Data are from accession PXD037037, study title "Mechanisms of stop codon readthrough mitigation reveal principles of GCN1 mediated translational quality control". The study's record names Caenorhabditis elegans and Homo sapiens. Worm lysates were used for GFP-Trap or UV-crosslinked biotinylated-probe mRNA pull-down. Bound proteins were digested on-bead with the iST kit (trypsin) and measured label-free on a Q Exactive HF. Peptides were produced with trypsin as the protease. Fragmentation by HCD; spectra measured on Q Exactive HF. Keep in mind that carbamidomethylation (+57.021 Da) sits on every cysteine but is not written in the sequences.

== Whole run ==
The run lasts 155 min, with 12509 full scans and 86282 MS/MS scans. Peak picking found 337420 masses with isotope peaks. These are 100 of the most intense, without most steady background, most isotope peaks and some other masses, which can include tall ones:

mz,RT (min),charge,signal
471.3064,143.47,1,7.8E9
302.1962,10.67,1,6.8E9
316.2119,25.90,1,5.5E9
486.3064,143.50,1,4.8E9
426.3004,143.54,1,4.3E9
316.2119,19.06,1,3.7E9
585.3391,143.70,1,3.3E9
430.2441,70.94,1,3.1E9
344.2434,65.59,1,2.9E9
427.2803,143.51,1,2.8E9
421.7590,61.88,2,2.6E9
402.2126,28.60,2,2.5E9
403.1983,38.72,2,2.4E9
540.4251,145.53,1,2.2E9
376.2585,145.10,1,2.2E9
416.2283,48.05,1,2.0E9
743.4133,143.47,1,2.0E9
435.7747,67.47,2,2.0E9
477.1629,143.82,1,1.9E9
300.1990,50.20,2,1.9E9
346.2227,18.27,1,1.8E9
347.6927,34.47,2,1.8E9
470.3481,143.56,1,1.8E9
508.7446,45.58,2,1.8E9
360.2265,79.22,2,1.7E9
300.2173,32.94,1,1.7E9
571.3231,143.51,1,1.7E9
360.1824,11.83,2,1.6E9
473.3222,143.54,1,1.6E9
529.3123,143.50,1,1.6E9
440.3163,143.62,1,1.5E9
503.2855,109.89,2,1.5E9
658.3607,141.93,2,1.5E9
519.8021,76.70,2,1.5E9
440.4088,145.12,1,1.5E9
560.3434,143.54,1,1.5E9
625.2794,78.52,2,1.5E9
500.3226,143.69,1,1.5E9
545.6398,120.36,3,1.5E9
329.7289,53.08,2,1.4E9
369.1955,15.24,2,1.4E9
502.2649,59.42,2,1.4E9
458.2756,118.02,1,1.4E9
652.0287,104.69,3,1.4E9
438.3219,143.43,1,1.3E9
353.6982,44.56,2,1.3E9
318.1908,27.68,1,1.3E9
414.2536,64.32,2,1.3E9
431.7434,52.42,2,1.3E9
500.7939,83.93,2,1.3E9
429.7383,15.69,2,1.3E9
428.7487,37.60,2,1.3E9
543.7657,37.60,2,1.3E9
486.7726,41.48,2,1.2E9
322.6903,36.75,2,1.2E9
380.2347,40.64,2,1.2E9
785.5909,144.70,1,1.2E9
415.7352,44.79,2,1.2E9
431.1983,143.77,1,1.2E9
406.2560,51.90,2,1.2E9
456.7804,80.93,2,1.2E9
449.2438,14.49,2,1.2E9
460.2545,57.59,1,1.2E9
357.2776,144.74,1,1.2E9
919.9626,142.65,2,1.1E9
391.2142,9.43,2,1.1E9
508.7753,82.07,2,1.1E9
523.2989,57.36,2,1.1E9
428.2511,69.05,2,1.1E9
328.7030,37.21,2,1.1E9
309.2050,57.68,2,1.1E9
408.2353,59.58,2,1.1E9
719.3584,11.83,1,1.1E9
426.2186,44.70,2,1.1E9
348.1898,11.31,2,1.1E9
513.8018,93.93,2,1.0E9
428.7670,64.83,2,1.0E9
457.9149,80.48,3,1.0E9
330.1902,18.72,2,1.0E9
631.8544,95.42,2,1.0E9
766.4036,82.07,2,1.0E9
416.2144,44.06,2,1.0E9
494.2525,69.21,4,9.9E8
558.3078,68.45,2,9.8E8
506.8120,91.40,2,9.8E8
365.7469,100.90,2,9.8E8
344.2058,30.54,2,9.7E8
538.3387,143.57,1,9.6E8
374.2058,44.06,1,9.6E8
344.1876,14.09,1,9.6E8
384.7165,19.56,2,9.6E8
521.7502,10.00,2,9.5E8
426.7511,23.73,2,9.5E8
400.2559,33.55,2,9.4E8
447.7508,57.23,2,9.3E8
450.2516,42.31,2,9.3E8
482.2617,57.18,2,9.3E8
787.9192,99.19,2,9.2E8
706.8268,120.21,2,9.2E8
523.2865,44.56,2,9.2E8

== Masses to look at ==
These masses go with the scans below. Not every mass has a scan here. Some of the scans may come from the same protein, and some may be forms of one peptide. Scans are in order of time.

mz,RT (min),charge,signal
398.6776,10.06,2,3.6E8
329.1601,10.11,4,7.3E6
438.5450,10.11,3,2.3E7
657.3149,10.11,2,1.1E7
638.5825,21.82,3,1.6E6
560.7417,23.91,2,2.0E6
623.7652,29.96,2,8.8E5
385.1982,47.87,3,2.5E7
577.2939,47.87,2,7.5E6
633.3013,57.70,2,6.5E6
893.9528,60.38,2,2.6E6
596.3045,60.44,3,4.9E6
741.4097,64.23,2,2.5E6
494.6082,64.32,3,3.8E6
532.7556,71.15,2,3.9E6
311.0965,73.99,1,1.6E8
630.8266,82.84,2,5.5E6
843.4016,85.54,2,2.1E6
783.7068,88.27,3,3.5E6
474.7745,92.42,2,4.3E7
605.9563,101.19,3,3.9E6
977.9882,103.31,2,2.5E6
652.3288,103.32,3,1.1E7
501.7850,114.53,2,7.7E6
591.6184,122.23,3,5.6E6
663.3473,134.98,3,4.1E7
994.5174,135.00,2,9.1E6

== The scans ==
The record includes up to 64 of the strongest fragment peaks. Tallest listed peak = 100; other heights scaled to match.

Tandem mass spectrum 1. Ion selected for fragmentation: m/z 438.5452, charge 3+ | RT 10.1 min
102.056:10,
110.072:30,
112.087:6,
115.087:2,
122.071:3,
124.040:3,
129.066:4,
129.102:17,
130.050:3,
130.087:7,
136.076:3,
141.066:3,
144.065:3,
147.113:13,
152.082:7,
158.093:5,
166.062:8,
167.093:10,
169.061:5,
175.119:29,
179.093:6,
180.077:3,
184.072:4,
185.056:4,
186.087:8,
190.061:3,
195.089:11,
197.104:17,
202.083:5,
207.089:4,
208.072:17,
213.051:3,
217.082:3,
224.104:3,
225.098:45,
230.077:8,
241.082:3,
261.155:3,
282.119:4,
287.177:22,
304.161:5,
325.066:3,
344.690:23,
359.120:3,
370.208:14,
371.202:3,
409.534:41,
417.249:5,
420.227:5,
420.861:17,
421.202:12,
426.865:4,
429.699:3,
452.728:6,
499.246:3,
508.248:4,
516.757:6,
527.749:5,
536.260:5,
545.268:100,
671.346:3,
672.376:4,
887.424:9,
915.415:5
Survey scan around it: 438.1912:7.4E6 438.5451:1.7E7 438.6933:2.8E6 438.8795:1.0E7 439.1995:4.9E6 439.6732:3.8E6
Shortlist:
  SHGQSEDRLER (high)
Peak assignments:
102.06 → immonium E
110.07 → immonium H
112.09 → immonium R-NH3
158.09 → y1-NH3
167.09 → internal HG-CO
175.12 → y1
186.09 → internal GQ
195.09 → internal HG
197.10 → a2
207.09 → b2-H2O
217.08 → internal SE
225.10 → b2
282.12 → b3
287.18 → y4²⁺
304.16 → y2
344.69 → y5²⁺
409.53 → y10³⁺
417.25 → y3
452.73 → y7²⁺
508.25 → y8-NH3²⁺
516.76 → y8²⁺
536.26 → y9-H2O²⁺
545.27 → y9²⁺
671.35 → y5-NH3
887.42 → y7-NH3

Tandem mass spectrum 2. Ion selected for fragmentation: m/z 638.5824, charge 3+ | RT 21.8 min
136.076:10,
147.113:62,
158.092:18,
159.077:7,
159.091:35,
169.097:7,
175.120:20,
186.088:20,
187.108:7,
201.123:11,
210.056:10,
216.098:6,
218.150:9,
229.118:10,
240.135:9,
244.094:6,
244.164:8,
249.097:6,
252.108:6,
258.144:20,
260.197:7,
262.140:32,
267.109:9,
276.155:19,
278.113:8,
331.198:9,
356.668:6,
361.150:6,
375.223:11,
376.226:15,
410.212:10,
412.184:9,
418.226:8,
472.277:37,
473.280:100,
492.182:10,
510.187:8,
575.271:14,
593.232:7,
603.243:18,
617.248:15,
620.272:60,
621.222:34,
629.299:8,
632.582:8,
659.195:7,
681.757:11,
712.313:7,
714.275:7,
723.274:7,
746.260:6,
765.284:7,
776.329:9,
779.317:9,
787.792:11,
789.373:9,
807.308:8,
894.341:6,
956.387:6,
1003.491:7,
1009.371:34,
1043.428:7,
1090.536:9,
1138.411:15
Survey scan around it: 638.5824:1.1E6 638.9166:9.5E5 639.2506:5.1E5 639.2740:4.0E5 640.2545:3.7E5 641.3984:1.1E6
Shortlist: unknown

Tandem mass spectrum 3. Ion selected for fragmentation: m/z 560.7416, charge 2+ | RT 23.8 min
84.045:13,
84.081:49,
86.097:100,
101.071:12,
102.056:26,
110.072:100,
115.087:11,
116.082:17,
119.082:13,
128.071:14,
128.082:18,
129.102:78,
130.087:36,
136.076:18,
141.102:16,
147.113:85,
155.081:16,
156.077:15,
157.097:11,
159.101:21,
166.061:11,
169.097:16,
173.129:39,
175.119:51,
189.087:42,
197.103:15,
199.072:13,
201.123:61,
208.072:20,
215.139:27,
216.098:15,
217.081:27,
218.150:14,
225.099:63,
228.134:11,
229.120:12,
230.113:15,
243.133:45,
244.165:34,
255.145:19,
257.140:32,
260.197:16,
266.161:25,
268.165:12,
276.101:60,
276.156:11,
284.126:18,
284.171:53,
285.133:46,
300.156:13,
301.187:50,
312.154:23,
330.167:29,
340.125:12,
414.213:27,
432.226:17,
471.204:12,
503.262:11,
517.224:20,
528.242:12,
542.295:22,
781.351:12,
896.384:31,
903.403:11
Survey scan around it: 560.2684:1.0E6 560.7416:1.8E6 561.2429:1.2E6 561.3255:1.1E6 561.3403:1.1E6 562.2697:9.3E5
Shortlist:
  SHDYDAMGPK (high)
Peak assignments:
84.08 → immonium K-NH3
110.07 → immonium H
129.10 → y1-H2O
130.09 → y1-NH3
136.08 → immonium Y
147.11 → y1
197.10 → a2
225.10 → b2
244.17 → y2
301.19 → y3
340.13 → b3
414.21 → y4-H2O
432.23 → y4
503.26 → y5
517.22 → y9²⁺
781.35 → y7
896.38 → y8

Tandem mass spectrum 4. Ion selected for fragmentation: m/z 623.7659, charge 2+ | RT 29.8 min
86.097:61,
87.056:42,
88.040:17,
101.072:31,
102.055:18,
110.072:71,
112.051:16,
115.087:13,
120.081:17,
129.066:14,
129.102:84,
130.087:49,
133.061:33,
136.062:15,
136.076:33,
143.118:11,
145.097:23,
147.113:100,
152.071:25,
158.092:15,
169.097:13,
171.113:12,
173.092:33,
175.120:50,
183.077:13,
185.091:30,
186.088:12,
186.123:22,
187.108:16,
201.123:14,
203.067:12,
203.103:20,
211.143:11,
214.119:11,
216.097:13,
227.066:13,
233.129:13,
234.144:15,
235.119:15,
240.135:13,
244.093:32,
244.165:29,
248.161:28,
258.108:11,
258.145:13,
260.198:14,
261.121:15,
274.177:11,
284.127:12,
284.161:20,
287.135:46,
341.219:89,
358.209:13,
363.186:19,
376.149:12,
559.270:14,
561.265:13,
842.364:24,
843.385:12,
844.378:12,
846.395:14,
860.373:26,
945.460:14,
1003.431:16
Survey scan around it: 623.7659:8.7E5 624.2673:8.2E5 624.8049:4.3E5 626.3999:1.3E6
Shortlist:
  DQCQEMNPPK (fairly high)
Peak assignments:
87.06 → immonium N
88.04 → a1
101.07 → immonium Q
102.06 → immonium E
129.10 → y1-H2O
130.09 → y1-NH3
147.11 → y1
216.10 → a2
227.07 → b2-NH3
244.09 → b2
244.17 → y2
341.22 → y3
1003.43 → y8

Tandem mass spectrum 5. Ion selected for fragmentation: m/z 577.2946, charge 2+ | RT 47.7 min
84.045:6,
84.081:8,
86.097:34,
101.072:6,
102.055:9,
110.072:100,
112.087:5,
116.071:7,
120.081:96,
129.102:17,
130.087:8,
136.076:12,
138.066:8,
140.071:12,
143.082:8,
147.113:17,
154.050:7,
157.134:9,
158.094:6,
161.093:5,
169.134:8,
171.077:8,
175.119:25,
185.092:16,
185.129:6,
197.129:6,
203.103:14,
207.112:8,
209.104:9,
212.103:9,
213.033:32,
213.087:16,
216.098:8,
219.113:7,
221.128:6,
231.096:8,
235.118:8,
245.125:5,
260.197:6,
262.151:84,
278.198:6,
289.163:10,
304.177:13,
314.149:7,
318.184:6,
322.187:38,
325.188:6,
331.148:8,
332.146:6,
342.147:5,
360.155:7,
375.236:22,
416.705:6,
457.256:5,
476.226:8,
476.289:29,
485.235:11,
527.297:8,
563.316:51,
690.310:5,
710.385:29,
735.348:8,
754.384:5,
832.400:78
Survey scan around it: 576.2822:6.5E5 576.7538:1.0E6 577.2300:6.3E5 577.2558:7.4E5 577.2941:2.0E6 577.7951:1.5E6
Shortlist:
  LAHPNLMDSR (high)
Peak assignments:
86.10 → immonium L/I
110.07 → immonium H
112.09 → immonium R-NH3
157.13 → a2
158.09 → y1-NH3
175.12 → y1
185.13 → b2
209.10 → internal AH
212.10 → internal PN
235.12 → internal HP
245.13 → y2-NH3
262.15 → y2
304.18 → b3-H2O
322.19 → b3
325.19 → internal PNL
360.16 → y3-NH3
416.71 → y7²⁺
476.23 → y8-H2O²⁺
485.24 → y8²⁺
735.35 → y6
832.40 → y7

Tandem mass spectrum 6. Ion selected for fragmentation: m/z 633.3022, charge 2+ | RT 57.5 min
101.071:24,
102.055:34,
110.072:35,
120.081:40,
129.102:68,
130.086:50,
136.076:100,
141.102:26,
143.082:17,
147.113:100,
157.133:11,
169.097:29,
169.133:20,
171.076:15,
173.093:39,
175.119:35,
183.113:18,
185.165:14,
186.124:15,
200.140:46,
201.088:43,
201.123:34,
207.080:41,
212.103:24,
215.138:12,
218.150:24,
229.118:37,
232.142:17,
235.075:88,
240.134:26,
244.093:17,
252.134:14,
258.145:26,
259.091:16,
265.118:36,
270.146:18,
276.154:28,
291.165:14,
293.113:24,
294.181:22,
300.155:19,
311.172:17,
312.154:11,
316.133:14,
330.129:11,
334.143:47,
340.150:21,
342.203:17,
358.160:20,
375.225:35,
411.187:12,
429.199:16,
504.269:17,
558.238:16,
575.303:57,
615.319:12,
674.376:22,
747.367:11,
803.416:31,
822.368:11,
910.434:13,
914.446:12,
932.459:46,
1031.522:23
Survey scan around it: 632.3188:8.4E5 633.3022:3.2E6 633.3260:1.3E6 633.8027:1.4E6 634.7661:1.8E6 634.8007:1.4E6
Shortlist:
  M[Oxidation]SVEEVAEVEK (high)
Peak assignments:
102.06 → immonium E
129.10 → y1-H2O
130.09 → y1-NH3
147.11 → y1
171.08 → b2-CH4SO
207.08 → a2
235.08 → b2
258.15 → y2-H2O
270.15 → b3-CH4SO
276.15 → y2
300.16 → internal EVA
316.13 → b3-H2O
334.14 → b3
340.15 → internal VEE-H2O
358.16 → internal VEE
375.23 → y3
429.20 → internal EEVA
504.27 → y4
575.30 → y5
674.38 → y6
803.42 → y7
914.45 → y8-H2O
932.46 → y8
1031.52 → y9

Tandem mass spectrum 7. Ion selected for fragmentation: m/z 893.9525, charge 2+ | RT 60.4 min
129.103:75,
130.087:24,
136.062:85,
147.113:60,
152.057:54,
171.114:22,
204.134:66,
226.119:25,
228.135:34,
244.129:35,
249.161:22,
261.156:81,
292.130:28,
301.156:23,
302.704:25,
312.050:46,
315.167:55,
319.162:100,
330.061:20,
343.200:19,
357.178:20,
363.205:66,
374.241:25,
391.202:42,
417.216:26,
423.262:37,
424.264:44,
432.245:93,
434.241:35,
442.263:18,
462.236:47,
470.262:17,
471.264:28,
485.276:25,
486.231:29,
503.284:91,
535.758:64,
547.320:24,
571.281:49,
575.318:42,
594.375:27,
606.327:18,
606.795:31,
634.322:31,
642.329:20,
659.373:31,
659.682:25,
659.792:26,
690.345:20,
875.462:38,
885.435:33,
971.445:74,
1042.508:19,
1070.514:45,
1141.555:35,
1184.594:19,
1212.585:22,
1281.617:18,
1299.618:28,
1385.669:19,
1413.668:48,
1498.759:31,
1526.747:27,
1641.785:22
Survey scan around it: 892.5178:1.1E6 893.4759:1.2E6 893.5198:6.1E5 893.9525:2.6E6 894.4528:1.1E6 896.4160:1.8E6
Shortlist:
  RQVEEAEEVAASNLNK (high)
Peak assignments:
129.10 → y1-H2O
130.09 → y1-NH3
147.11 → y1
244.13 → y2-NH3
261.16 → y2
315.17 → internal SNL
357.18 → internal QVE
374.24 → y3
471.26 → y4-NH3
486.23 → b8²⁺
535.76 → b9²⁺
571.28 → b10²⁺
575.32 → y5
606.80 → b11²⁺
642.33 → b5
885.44 → p-NH3²⁺
971.45 → b8
1070.51 → b9
1141.56 → b10
1184.59 → a11
1212.59 → b11
1281.62 → b12-H2O
1299.62 → b12
1385.67 → y13-H2O
1413.67 → b13
1498.76 → a14
1526.75 → b14

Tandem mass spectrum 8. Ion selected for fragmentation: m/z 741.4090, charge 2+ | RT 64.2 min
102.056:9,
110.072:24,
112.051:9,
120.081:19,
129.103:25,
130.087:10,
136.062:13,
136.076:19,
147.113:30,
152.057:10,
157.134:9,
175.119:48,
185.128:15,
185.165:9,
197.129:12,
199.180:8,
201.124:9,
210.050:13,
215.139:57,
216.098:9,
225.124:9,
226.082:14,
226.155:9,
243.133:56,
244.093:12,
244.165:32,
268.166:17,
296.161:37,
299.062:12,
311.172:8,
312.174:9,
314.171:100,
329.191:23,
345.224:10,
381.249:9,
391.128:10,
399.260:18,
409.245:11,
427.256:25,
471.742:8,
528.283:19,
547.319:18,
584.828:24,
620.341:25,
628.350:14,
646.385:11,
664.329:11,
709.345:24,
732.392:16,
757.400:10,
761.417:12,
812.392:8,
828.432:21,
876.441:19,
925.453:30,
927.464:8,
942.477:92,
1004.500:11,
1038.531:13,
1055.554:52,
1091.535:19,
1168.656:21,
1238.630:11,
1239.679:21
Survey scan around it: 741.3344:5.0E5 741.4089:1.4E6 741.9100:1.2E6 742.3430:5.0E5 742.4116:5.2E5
Shortlist:
  ELALINAENRNPK (high)
Peak assignments:
102.06 → a1
129.10 → y1-H2O
130.09 → y1-NH3
147.11 → y1
157.13 → internal LA-CO
185.13 → internal LA
215.14 → a2
216.10 → internal EN-CO
225.12 → b2-H2O
226.08 → internal EN-H2O
226.16 → y2-H2O
243.13 → b2
244.09 → internal EN
244.17 → y2
296.16 → b3-H2O
314.17 → b3
399.26 → a4
409.25 → b4-H2O
427.26 → b4
471.74 → y8²⁺
528.28 → y9²⁺
584.83 → y10²⁺
620.34 → y11²⁺
628.35 → y5
732.39 → p-H2O²⁺
757.40 → y6
828.43 → y7
925.45 → y8-NH3
942.48 → y8
1038.53 → y9-NH3
1055.55 → y9
1168.66 → y10
1238.63 → b11
1239.68 → y11

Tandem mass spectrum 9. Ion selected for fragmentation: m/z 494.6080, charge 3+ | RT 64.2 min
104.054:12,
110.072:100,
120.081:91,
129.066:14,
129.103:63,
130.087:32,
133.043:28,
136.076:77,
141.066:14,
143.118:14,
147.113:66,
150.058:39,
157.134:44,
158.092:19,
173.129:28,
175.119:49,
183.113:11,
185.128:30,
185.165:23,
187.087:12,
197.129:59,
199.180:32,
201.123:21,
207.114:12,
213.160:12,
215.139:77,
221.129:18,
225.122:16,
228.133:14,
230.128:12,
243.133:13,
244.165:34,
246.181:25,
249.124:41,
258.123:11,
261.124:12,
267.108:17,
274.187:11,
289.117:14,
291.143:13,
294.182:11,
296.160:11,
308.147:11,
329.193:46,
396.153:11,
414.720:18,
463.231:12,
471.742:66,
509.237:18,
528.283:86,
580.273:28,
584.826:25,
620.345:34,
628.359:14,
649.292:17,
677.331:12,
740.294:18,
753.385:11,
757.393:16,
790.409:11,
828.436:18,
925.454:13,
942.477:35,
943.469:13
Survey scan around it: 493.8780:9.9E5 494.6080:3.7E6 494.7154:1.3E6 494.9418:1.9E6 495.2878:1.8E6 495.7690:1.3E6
Same neutral mass as scan 8, in a different charge state and at about the same time. Recurring here: that scan's y5, y6, y7, y8, y8²⁺, y9²⁺, y10²⁺ and y11²⁺.
Shortlist:
  ELALINAENRNPK (high)
Peak assignments:
129.10 → y1-H2O
130.09 → y1-NH3
147.11 → y1
215.14 → a2
225.12 → b2-H2O
243.13 → b2
244.17 → y2
296.16 → b3-H2O
414.72 → y7²⁺
463.23 → y8-NH3²⁺
471.74 → y8²⁺
528.28 → y9²⁺
584.83 → y10²⁺
620.35 → y11²⁺
628.36 → y5
757.39 → y6
828.44 → y7
925.45 → y8-NH3
942.48 → y8

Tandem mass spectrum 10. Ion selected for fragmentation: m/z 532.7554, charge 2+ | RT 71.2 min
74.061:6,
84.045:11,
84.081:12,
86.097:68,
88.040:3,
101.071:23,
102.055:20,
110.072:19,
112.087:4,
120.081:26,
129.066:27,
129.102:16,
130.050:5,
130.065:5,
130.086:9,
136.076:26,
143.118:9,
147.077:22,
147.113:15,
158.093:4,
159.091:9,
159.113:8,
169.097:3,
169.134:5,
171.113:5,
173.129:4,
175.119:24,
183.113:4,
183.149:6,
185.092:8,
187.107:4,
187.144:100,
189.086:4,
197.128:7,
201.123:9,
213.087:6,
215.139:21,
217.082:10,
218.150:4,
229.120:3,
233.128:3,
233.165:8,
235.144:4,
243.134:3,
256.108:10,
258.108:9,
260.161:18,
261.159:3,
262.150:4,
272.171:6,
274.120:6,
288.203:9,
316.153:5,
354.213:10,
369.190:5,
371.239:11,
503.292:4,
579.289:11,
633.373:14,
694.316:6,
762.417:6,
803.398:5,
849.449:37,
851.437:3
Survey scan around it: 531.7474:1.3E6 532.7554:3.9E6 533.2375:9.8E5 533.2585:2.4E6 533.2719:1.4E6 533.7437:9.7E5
Shortlist:
  GAELDGP[Oxidation]FSR (medium)
Peak assignments:
84.05 → immonium E-H2O
86.10 → immonium L/I
88.04 → immonium D
101.07 → a2
102.06 → immonium E
112.09 → immonium R-NH3
120.08 → immonium F
129.07 → b2
158.09 → y1-NH3
175.12 → y1
258.11 → b3
262.15 → y2
579.29 → y5
694.32 → y6

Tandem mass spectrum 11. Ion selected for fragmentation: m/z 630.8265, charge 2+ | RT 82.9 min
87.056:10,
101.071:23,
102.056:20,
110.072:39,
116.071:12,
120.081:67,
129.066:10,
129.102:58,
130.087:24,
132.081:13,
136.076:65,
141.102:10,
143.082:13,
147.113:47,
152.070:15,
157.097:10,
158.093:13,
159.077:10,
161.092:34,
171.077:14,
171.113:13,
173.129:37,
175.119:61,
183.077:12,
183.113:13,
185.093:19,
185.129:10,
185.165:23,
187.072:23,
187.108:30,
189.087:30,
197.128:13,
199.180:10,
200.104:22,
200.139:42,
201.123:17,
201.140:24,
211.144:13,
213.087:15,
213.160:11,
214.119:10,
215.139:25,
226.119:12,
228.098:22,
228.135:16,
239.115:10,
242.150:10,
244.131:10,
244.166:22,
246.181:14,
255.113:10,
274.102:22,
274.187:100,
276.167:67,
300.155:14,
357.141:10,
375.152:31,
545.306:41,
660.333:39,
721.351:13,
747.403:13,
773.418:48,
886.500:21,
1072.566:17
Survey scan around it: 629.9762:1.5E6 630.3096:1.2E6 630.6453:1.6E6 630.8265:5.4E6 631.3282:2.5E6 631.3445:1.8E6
Shortlist:
  TSGEIIDGVDVR (high)
Peak assignments:
102.06 → immonium E
158.09 → y1-NH3
161.09 → a2
171.08 → b2-H2O
175.12 → y1
189.09 → b2
228.10 → b3-H2O
274.10 → internal SGE
274.19 → y2
300.16 → internal GEI
357.14 → b4-H2O
375.15 → b4
545.31 → y5
660.33 → y6
773.42 → y7
886.50 → y8
1072.57 → y10

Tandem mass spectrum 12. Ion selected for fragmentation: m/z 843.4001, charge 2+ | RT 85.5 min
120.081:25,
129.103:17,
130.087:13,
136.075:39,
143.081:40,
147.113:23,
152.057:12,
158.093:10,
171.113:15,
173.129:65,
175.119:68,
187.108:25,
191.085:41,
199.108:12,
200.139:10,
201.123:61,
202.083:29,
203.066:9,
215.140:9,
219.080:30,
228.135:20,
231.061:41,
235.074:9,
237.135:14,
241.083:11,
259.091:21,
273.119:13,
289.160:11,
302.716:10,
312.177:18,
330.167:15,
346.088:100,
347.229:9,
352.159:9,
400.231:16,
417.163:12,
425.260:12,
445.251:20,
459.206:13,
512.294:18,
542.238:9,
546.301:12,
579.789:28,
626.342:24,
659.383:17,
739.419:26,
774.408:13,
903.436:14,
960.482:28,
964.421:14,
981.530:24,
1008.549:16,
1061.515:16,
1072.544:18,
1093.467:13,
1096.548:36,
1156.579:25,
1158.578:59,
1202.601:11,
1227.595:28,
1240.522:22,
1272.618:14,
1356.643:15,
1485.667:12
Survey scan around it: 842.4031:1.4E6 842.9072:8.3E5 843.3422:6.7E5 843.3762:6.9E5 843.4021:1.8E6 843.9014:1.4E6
Shortlist:
  SLEEMDNQLNSLHR (high)
Peak assignments:
158.09 → y1-NH3
173.13 → a2
175.12 → y1
201.12 → b2
312.18 → y2
330.17 → b3
425.26 → y3
459.21 → b4
512.29 → y4
626.34 → y5
739.42 → y6
981.53 → y8
1096.55 → y9
1227.60 → y10
1356.64 → y11
1485.67 → y12

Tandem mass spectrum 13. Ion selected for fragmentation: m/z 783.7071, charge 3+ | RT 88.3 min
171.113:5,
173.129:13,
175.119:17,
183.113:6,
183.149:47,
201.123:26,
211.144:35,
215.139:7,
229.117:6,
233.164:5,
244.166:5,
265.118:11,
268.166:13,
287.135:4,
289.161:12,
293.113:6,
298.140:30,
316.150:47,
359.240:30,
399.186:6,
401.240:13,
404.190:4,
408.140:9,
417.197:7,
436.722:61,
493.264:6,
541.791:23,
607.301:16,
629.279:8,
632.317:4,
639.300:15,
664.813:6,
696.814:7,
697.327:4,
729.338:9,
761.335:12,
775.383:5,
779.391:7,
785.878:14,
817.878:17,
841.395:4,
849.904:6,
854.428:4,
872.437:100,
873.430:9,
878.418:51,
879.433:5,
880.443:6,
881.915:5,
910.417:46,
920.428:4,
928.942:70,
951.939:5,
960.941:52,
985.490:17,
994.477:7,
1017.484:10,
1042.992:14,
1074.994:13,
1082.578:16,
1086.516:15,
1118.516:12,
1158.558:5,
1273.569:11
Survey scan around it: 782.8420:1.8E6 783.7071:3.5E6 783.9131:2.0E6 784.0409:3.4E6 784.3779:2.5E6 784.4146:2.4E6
Shortlist:
  LSDITGQLEDM[Oxidation]QERNEDLAR (high)
Peak assignments:
173.13 → a2
175.12 → y1
183.11 → b2-H2O
201.12 → b2
287.14 → internal TGQ
298.14 → b3-H2O
316.15 → b3
359.24 → y3
417.20 → internal SDIT
607.30 → y10-CH4SO²⁺
639.30 → y10²⁺
664.81 → y11-CH4SO²⁺
696.81 → y11²⁺
729.34 → y12-CH4SO²⁺
761.34 → y12²⁺
785.88 → y13-CH4SO²⁺
817.88 → y13²⁺
849.90 → y14-CH4SO²⁺
878.42 → y15-CH4SO²⁺
881.92 → y14²⁺
910.42 → y15²⁺
928.94 → y16-CH4SO²⁺
951.94 → y16-H2O²⁺
960.94 → y16²⁺
985.49 → y17-CH4SO²⁺
1017.48 → y17²⁺
1042.99 → y18-CH4SO²⁺
1074.99 → y18²⁺
1086.52 → y19-CH4SO²⁺
1118.52 → y19²⁺

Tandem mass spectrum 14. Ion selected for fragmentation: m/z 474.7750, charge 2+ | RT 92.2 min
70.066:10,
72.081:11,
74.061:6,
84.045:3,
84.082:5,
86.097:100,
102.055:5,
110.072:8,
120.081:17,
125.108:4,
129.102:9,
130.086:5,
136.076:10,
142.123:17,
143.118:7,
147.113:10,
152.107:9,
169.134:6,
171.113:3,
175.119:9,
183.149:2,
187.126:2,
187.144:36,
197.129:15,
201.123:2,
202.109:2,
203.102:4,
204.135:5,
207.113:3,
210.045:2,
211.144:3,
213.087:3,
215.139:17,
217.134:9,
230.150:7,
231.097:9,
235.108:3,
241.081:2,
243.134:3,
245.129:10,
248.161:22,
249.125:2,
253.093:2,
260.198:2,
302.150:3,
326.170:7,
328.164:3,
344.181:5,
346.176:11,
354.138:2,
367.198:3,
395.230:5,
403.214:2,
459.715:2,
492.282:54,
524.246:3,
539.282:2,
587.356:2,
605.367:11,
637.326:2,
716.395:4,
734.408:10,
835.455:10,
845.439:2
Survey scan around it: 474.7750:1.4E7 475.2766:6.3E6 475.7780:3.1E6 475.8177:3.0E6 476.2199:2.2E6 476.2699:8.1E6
Shortlist:
  LTELPFTK (high)
Peak assignments:
70.07 → immonium P
74.06 → immonium T
84.05 → immonium E-H2O
84.08 → immonium K-NH3
86.10 → immonium L/I
102.06 → immonium E
120.08 → immonium F
129.10 → y1-H2O
130.09 → y1-NH3
147.11 → y1
183.15 → internal LP-CO
187.14 → a2
197.13 → b2-H2O
203.10 → internal TE-CO
211.14 → internal LP
213.09 → internal TE-H2O
215.14 → b2
217.13 → internal PF-CO
230.15 → y2-H2O
231.10 → internal TE
243.13 → internal EL
245.13 → internal PF
248.16 → y2
249.13 → internal FT
326.17 → b3-H2O
328.16 → internal PFT-H2O
344.18 → b3
346.18 → internal PFT
395.23 → y3
492.28 → y4
587.36 → y5-H2O
605.37 → y5
716.40 → y6-H2O
734.41 → y6
835.46 → y7

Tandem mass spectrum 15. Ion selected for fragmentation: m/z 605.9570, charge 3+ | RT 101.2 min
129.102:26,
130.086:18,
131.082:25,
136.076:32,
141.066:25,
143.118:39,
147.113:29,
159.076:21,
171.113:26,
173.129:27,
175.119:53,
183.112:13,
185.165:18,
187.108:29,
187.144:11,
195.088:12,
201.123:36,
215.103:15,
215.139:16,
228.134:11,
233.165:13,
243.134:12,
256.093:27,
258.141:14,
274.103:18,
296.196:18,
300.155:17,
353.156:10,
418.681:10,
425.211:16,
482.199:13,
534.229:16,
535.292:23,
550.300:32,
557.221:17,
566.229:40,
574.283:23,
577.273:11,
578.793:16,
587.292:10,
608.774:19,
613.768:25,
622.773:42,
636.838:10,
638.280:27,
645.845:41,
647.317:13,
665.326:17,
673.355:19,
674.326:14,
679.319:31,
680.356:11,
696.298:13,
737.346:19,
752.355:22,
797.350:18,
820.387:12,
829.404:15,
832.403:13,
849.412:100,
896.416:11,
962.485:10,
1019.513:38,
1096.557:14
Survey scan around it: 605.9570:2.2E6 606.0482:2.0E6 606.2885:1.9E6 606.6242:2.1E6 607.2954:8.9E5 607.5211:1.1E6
Shortlist:
  GTDVESAHGIPSDFLDR (high)
Peak assignments:
131.08 → a2
141.07 → b2-H2O
159.08 → b2
175.12 → y1
256.09 → b3-H2O
274.10 → b3
353.16 → internal SAHG
418.68 → b9-H2O²⁺
425.21 → y7²⁺
550.30 → y4
578.79 → y10²⁺
647.32 → y5-H2O
665.33 → y5
752.36 → y6
797.35 → b8
820.39 → y15-H2O²⁺
829.40 → y15²⁺
849.41 → y7
962.49 → y8
1019.51 → y9

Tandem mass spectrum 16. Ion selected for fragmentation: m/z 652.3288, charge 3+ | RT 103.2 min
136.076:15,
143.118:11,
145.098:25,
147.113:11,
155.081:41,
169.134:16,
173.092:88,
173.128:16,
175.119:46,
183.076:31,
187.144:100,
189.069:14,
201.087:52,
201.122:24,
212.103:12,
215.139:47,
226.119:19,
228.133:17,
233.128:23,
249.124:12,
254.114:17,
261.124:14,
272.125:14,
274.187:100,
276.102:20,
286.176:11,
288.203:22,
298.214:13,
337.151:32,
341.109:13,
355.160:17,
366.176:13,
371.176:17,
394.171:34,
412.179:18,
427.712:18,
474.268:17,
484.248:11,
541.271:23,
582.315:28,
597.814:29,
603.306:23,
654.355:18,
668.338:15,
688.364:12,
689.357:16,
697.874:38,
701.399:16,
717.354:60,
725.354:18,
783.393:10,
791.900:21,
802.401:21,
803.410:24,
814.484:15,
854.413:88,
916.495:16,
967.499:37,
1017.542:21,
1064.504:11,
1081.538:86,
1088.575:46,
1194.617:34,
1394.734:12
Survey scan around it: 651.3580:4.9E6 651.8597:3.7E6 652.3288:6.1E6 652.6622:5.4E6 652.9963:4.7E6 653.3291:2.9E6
Shortlist:
  EAATGMSLINLHNEAEVR (high)
Peak assignments:
173.09 → a2
173.13 → internal SL-CO
175.12 → y1
183.08 → b2-H2O
189.07 → internal GM
201.09 → b2
201.12 → internal SL
228.13 → internal IN
254.11 → b3-H2O
272.13 → b3
274.19 → y2
276.10 → internal GMS
355.16 → b4-H2O
412.18 → b5-H2O
427.71 → y7²⁺
474.27 → y4
484.25 → y8²⁺
541.27 → y9²⁺
597.81 → y10²⁺
603.31 → y5
654.36 → y11²⁺
689.36 → y12-NH3²⁺
697.87 → y12²⁺
717.35 → y6
783.39 → y14-NH3²⁺
791.90 → y14²⁺
854.41 → y7
967.50 → y8
1064.50 → y9-NH3
1081.54 → y9
1194.62 → y10
1394.73 → y12

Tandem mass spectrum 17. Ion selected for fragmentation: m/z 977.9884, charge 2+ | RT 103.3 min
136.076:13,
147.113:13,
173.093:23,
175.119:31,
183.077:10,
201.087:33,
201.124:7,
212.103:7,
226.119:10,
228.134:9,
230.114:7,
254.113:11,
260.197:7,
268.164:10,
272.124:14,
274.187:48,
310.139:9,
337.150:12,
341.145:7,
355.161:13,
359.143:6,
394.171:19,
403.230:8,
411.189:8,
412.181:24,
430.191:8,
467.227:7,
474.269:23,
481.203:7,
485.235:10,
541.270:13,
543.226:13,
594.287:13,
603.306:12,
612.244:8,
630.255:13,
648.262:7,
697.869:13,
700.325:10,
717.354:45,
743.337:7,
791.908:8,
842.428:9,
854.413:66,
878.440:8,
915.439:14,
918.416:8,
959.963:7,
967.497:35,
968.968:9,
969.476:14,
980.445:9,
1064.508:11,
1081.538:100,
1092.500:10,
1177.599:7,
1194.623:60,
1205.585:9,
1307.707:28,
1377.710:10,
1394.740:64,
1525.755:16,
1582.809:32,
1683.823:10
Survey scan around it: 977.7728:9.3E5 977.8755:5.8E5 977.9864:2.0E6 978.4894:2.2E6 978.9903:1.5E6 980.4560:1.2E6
Same neutral mass as scan 16, in a different charge state and at about the same time. The peaks in common include that scan's y7, y8, y9, y9²⁺, y10, y12, y12²⁺ and y14²⁺.
Shortlist:
  EAATGMSLINLHNEAEVR (high)
Peak assignments:
173.09 → a2
175.12 → y1
183.08 → b2-H2O
201.09 → b2
201.12 → internal SL
212.10 → internal ATG-H2O
228.13 → internal IN
230.11 → internal ATG
254.11 → b3-H2O
272.12 → b3
274.19 → y2
355.16 → b4-H2O
403.23 → y3
412.18 → b5-H2O
430.19 → b5
474.27 → y4
541.27 → y9²⁺
543.23 → b6-H2O
603.31 → y5
630.26 → b7-H2O
648.26 → b7
697.87 → y12²⁺
700.33 → y6-NH3
717.35 → y6
743.34 → b8-H2O
791.91 → y14²⁺
842.43 → y15²⁺
854.41 → y7
967.50 → y8
969.48 → p-NH3²⁺
1064.51 → y9-NH3
1081.54 → y9
1177.60 → y10-NH3
1194.62 → y10
1307.71 → y11
1377.71 → y12-NH3
1394.74 → y12
1582.81 → y14

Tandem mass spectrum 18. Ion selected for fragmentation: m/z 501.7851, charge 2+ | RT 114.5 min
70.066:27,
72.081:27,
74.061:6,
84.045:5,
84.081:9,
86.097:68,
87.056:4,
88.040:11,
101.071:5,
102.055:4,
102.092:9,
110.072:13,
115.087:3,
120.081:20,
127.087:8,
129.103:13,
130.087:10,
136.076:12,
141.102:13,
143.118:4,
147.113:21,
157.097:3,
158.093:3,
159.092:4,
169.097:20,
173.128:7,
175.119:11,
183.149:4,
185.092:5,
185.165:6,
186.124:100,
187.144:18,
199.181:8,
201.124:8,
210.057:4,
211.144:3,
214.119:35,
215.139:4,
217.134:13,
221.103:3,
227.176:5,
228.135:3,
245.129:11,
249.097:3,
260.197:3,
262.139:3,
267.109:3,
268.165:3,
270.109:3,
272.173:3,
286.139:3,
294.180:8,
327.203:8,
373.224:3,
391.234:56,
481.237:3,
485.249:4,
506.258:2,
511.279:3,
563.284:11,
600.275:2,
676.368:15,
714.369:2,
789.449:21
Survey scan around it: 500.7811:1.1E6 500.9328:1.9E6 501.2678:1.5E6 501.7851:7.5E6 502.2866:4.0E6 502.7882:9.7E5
Shortlist:
  NVLLGDPFK (high)
Peak assignments:
70.07 → immonium P
72.08 → immonium V
84.08 → immonium K-NH3
86.10 → immonium L/I
87.06 → a1
88.04 → immonium D
120.08 → immonium F
129.10 → y1-H2O
130.09 → y1-NH3
147.11 → y1
186.12 → a2
199.18 → internal LL-CO
214.12 → b2
217.13 → internal PF-CO
227.18 → internal LL
245.13 → internal PF
270.11 → internal GDP
286.14 → internal LGD
294.18 → y2
327.20 → b3
373.22 → y3-H2O
391.23 → y3
506.26 → y4
563.28 → y5
676.37 → y6
789.45 → y7

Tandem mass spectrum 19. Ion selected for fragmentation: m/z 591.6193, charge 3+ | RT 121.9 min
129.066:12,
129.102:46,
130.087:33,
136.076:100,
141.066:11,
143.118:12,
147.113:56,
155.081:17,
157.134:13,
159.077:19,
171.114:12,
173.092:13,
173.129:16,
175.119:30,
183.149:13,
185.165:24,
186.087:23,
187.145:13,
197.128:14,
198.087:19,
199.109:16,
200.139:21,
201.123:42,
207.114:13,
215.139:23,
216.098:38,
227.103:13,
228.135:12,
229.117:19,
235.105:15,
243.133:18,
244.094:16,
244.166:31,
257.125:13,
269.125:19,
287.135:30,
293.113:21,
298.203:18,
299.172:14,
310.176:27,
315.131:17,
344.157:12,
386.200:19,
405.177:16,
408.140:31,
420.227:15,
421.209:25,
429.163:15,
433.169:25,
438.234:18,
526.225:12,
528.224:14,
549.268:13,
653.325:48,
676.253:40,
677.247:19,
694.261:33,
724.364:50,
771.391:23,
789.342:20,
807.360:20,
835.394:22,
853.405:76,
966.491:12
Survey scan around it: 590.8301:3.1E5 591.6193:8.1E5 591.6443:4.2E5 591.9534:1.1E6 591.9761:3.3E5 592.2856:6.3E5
Shortlist:
  QSAYEDLIEASQQYK (high)
Peak assignments:
129.10 → y1-H2O
130.09 → y1-NH3
136.08 → immonium Y
141.07 → internal SA-H2O
147.11 → y1
159.08 → internal SA
198.09 → b2-H2O
201.12 → internal DL-CO
215.14 → internal IE-CO
216.10 → b2
229.12 → internal DL
243.13 → internal IE
257.13 → internal QQ
269.13 → b3-H2O
287.14 → b3
293.11 → internal YE
310.18 → y2
344.16 → internal SQQ
408.14 → internal YED
420.23 → y3-H2O
421.21 → y3-NH3
433.17 → b4-NH3
438.23 → y3
549.27 → y4-NH3
653.33 → y5
676.25 → b6-H2O
677.25 → b6-NH3
724.36 → y6
789.34 → b7-H2O
807.36 → b7
835.39 → y7-H2O
853.41 → y7
966.49 → y8

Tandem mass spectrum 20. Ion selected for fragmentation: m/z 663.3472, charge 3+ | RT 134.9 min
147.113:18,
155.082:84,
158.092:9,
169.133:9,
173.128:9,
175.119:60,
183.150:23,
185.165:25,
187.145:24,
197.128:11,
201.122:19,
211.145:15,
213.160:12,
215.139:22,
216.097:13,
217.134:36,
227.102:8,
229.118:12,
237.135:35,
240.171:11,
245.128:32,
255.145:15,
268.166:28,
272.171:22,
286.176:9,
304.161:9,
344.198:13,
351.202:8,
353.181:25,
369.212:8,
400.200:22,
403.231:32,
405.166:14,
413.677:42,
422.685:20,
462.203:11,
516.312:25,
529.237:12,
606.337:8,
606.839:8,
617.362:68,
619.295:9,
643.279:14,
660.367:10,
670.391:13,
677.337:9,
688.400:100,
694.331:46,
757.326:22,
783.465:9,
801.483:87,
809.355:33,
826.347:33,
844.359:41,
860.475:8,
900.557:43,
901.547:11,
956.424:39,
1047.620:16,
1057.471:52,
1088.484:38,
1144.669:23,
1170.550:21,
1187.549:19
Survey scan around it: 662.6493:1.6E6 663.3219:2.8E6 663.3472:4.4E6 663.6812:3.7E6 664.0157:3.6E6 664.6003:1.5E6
Shortlist:
  VHYENNSPFVIATIVER (high)
Peak assignments:
158.09 → y1-NH3
175.12 → y1
185.17 → internal VI-CO
187.15 → internal TI-CO
197.13 → internal TI-H2O
201.12 → internal VE-CO
213.16 → internal VI
215.14 → internal TI
217.13 → internal PF-CO
229.12 → internal VE
237.14 → b2
245.13 → internal PF
268.17 → internal IAT-H2O
286.18 → internal IAT
304.16 → y2
344.20 → internal PFV
400.20 → b3
403.23 → y3
413.68 → b7-H2O²⁺
422.69 → b7²⁺
462.20 → b8-H2O²⁺
516.31 → y4
529.24 → b4
617.36 → y5
643.28 → b5
670.39 → y6-H2O
677.34 → b12-H2O²⁺
688.40 → y6
757.33 → b6
783.47 → y7-H2O
801.48 → y7
826.35 → b7-H2O
844.36 → b7
900.56 → y8
1047.62 → y9
1088.48 → b9
1144.67 → y10
1187.55 → b10

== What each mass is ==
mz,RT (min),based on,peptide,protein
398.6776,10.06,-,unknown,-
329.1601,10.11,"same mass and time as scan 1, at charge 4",SHGQSEDRLER,rop-1
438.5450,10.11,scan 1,SHGQSEDRLER,rop-1
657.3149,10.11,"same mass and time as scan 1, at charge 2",SHGQSEDRLER,rop-1
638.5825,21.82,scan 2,unknown,-
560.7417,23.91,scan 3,SHDYDAMGPK,ruvb-2
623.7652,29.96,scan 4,DQCQEMNPPK,myo-3
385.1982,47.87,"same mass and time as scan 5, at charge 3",LAHPNLMDSR,rop-1
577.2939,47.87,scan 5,LAHPNLMDSR,rop-1
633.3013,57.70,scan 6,M[Oxidation]SVEEVAEVEK,rop-1
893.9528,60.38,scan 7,RQVEEAEEVAASNLNK,myo-3
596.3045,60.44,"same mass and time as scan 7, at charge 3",RQVEEAEEVAASNLNK,myo-3
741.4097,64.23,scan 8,ELALINAENRNPK,rop-1
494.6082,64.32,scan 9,ELALINAENRNPK,rop-1
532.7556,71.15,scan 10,GAELDGP[Oxidation]FSR (uncertain),"ribo-1, if the peptide is right"
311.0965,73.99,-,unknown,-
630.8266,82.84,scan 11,TSGEIIDGVDVR,lect-2
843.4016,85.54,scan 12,SLEEMDNQLNSLHR,myo-3
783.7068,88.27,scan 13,LSDITGQLEDM[Oxidation]QERNEDLAR,myo-3
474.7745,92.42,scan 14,LTELPFTK,rop-1
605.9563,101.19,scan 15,GTDVESAHGIPSDFLDR,ruvb-2
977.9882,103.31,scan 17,EAATGMSLINLHNEAEVR,rop-1
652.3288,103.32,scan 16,EAATGMSLINLHNEAEVR,rop-1
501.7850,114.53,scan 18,NVLLGDPFK,lect-2
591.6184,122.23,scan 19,QSAYEDLIEASQQYK,ribo-1
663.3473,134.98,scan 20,VHYENNSPFVIATIVER,ribo-1
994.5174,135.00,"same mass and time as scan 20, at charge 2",VHYENNSPFVIATIVER,ribo-1

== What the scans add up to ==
- Scans 1, 5, 6, 8, 9, 14, 16 and 17: 6 peptides of RNA-binding protein RO60 (rop-1, Q27274). These scans cover residues 123-135, 257-277, 296-306, 498-515 and 523-530 of its 643 residues.
- Scans 3 and 15: 2 peptides of RuvB-like 2 (ruvb-2, Q9GZH2). These scans cover residues 208-217 and 333-349 of its 448 residues.
- Scans 4, 7, 12 and 13: 4 peptides of Myosin-3 (myo-3, P12844). These scans cover residues 75-84, 932-951, 1303-1316 and 1893-1908 of its 1969 residues.
- Scans 11 and 18: 2 peptides of Leukocyte cell-derived chemotaxin-2 homolog (lect-2, Q21241). These scans cover residues 54-65 and 186-194 of its 335 residues.
- Scans 19 and 20: 2 peptides of Dolichyl-diphosphooligosaccharide--protein glycosyltransferase subunit 1 (ribo-1, Q9GZH4). These scans cover residues 198-214 and 473-487 of its 586 residues. Scan 10 may belong here too.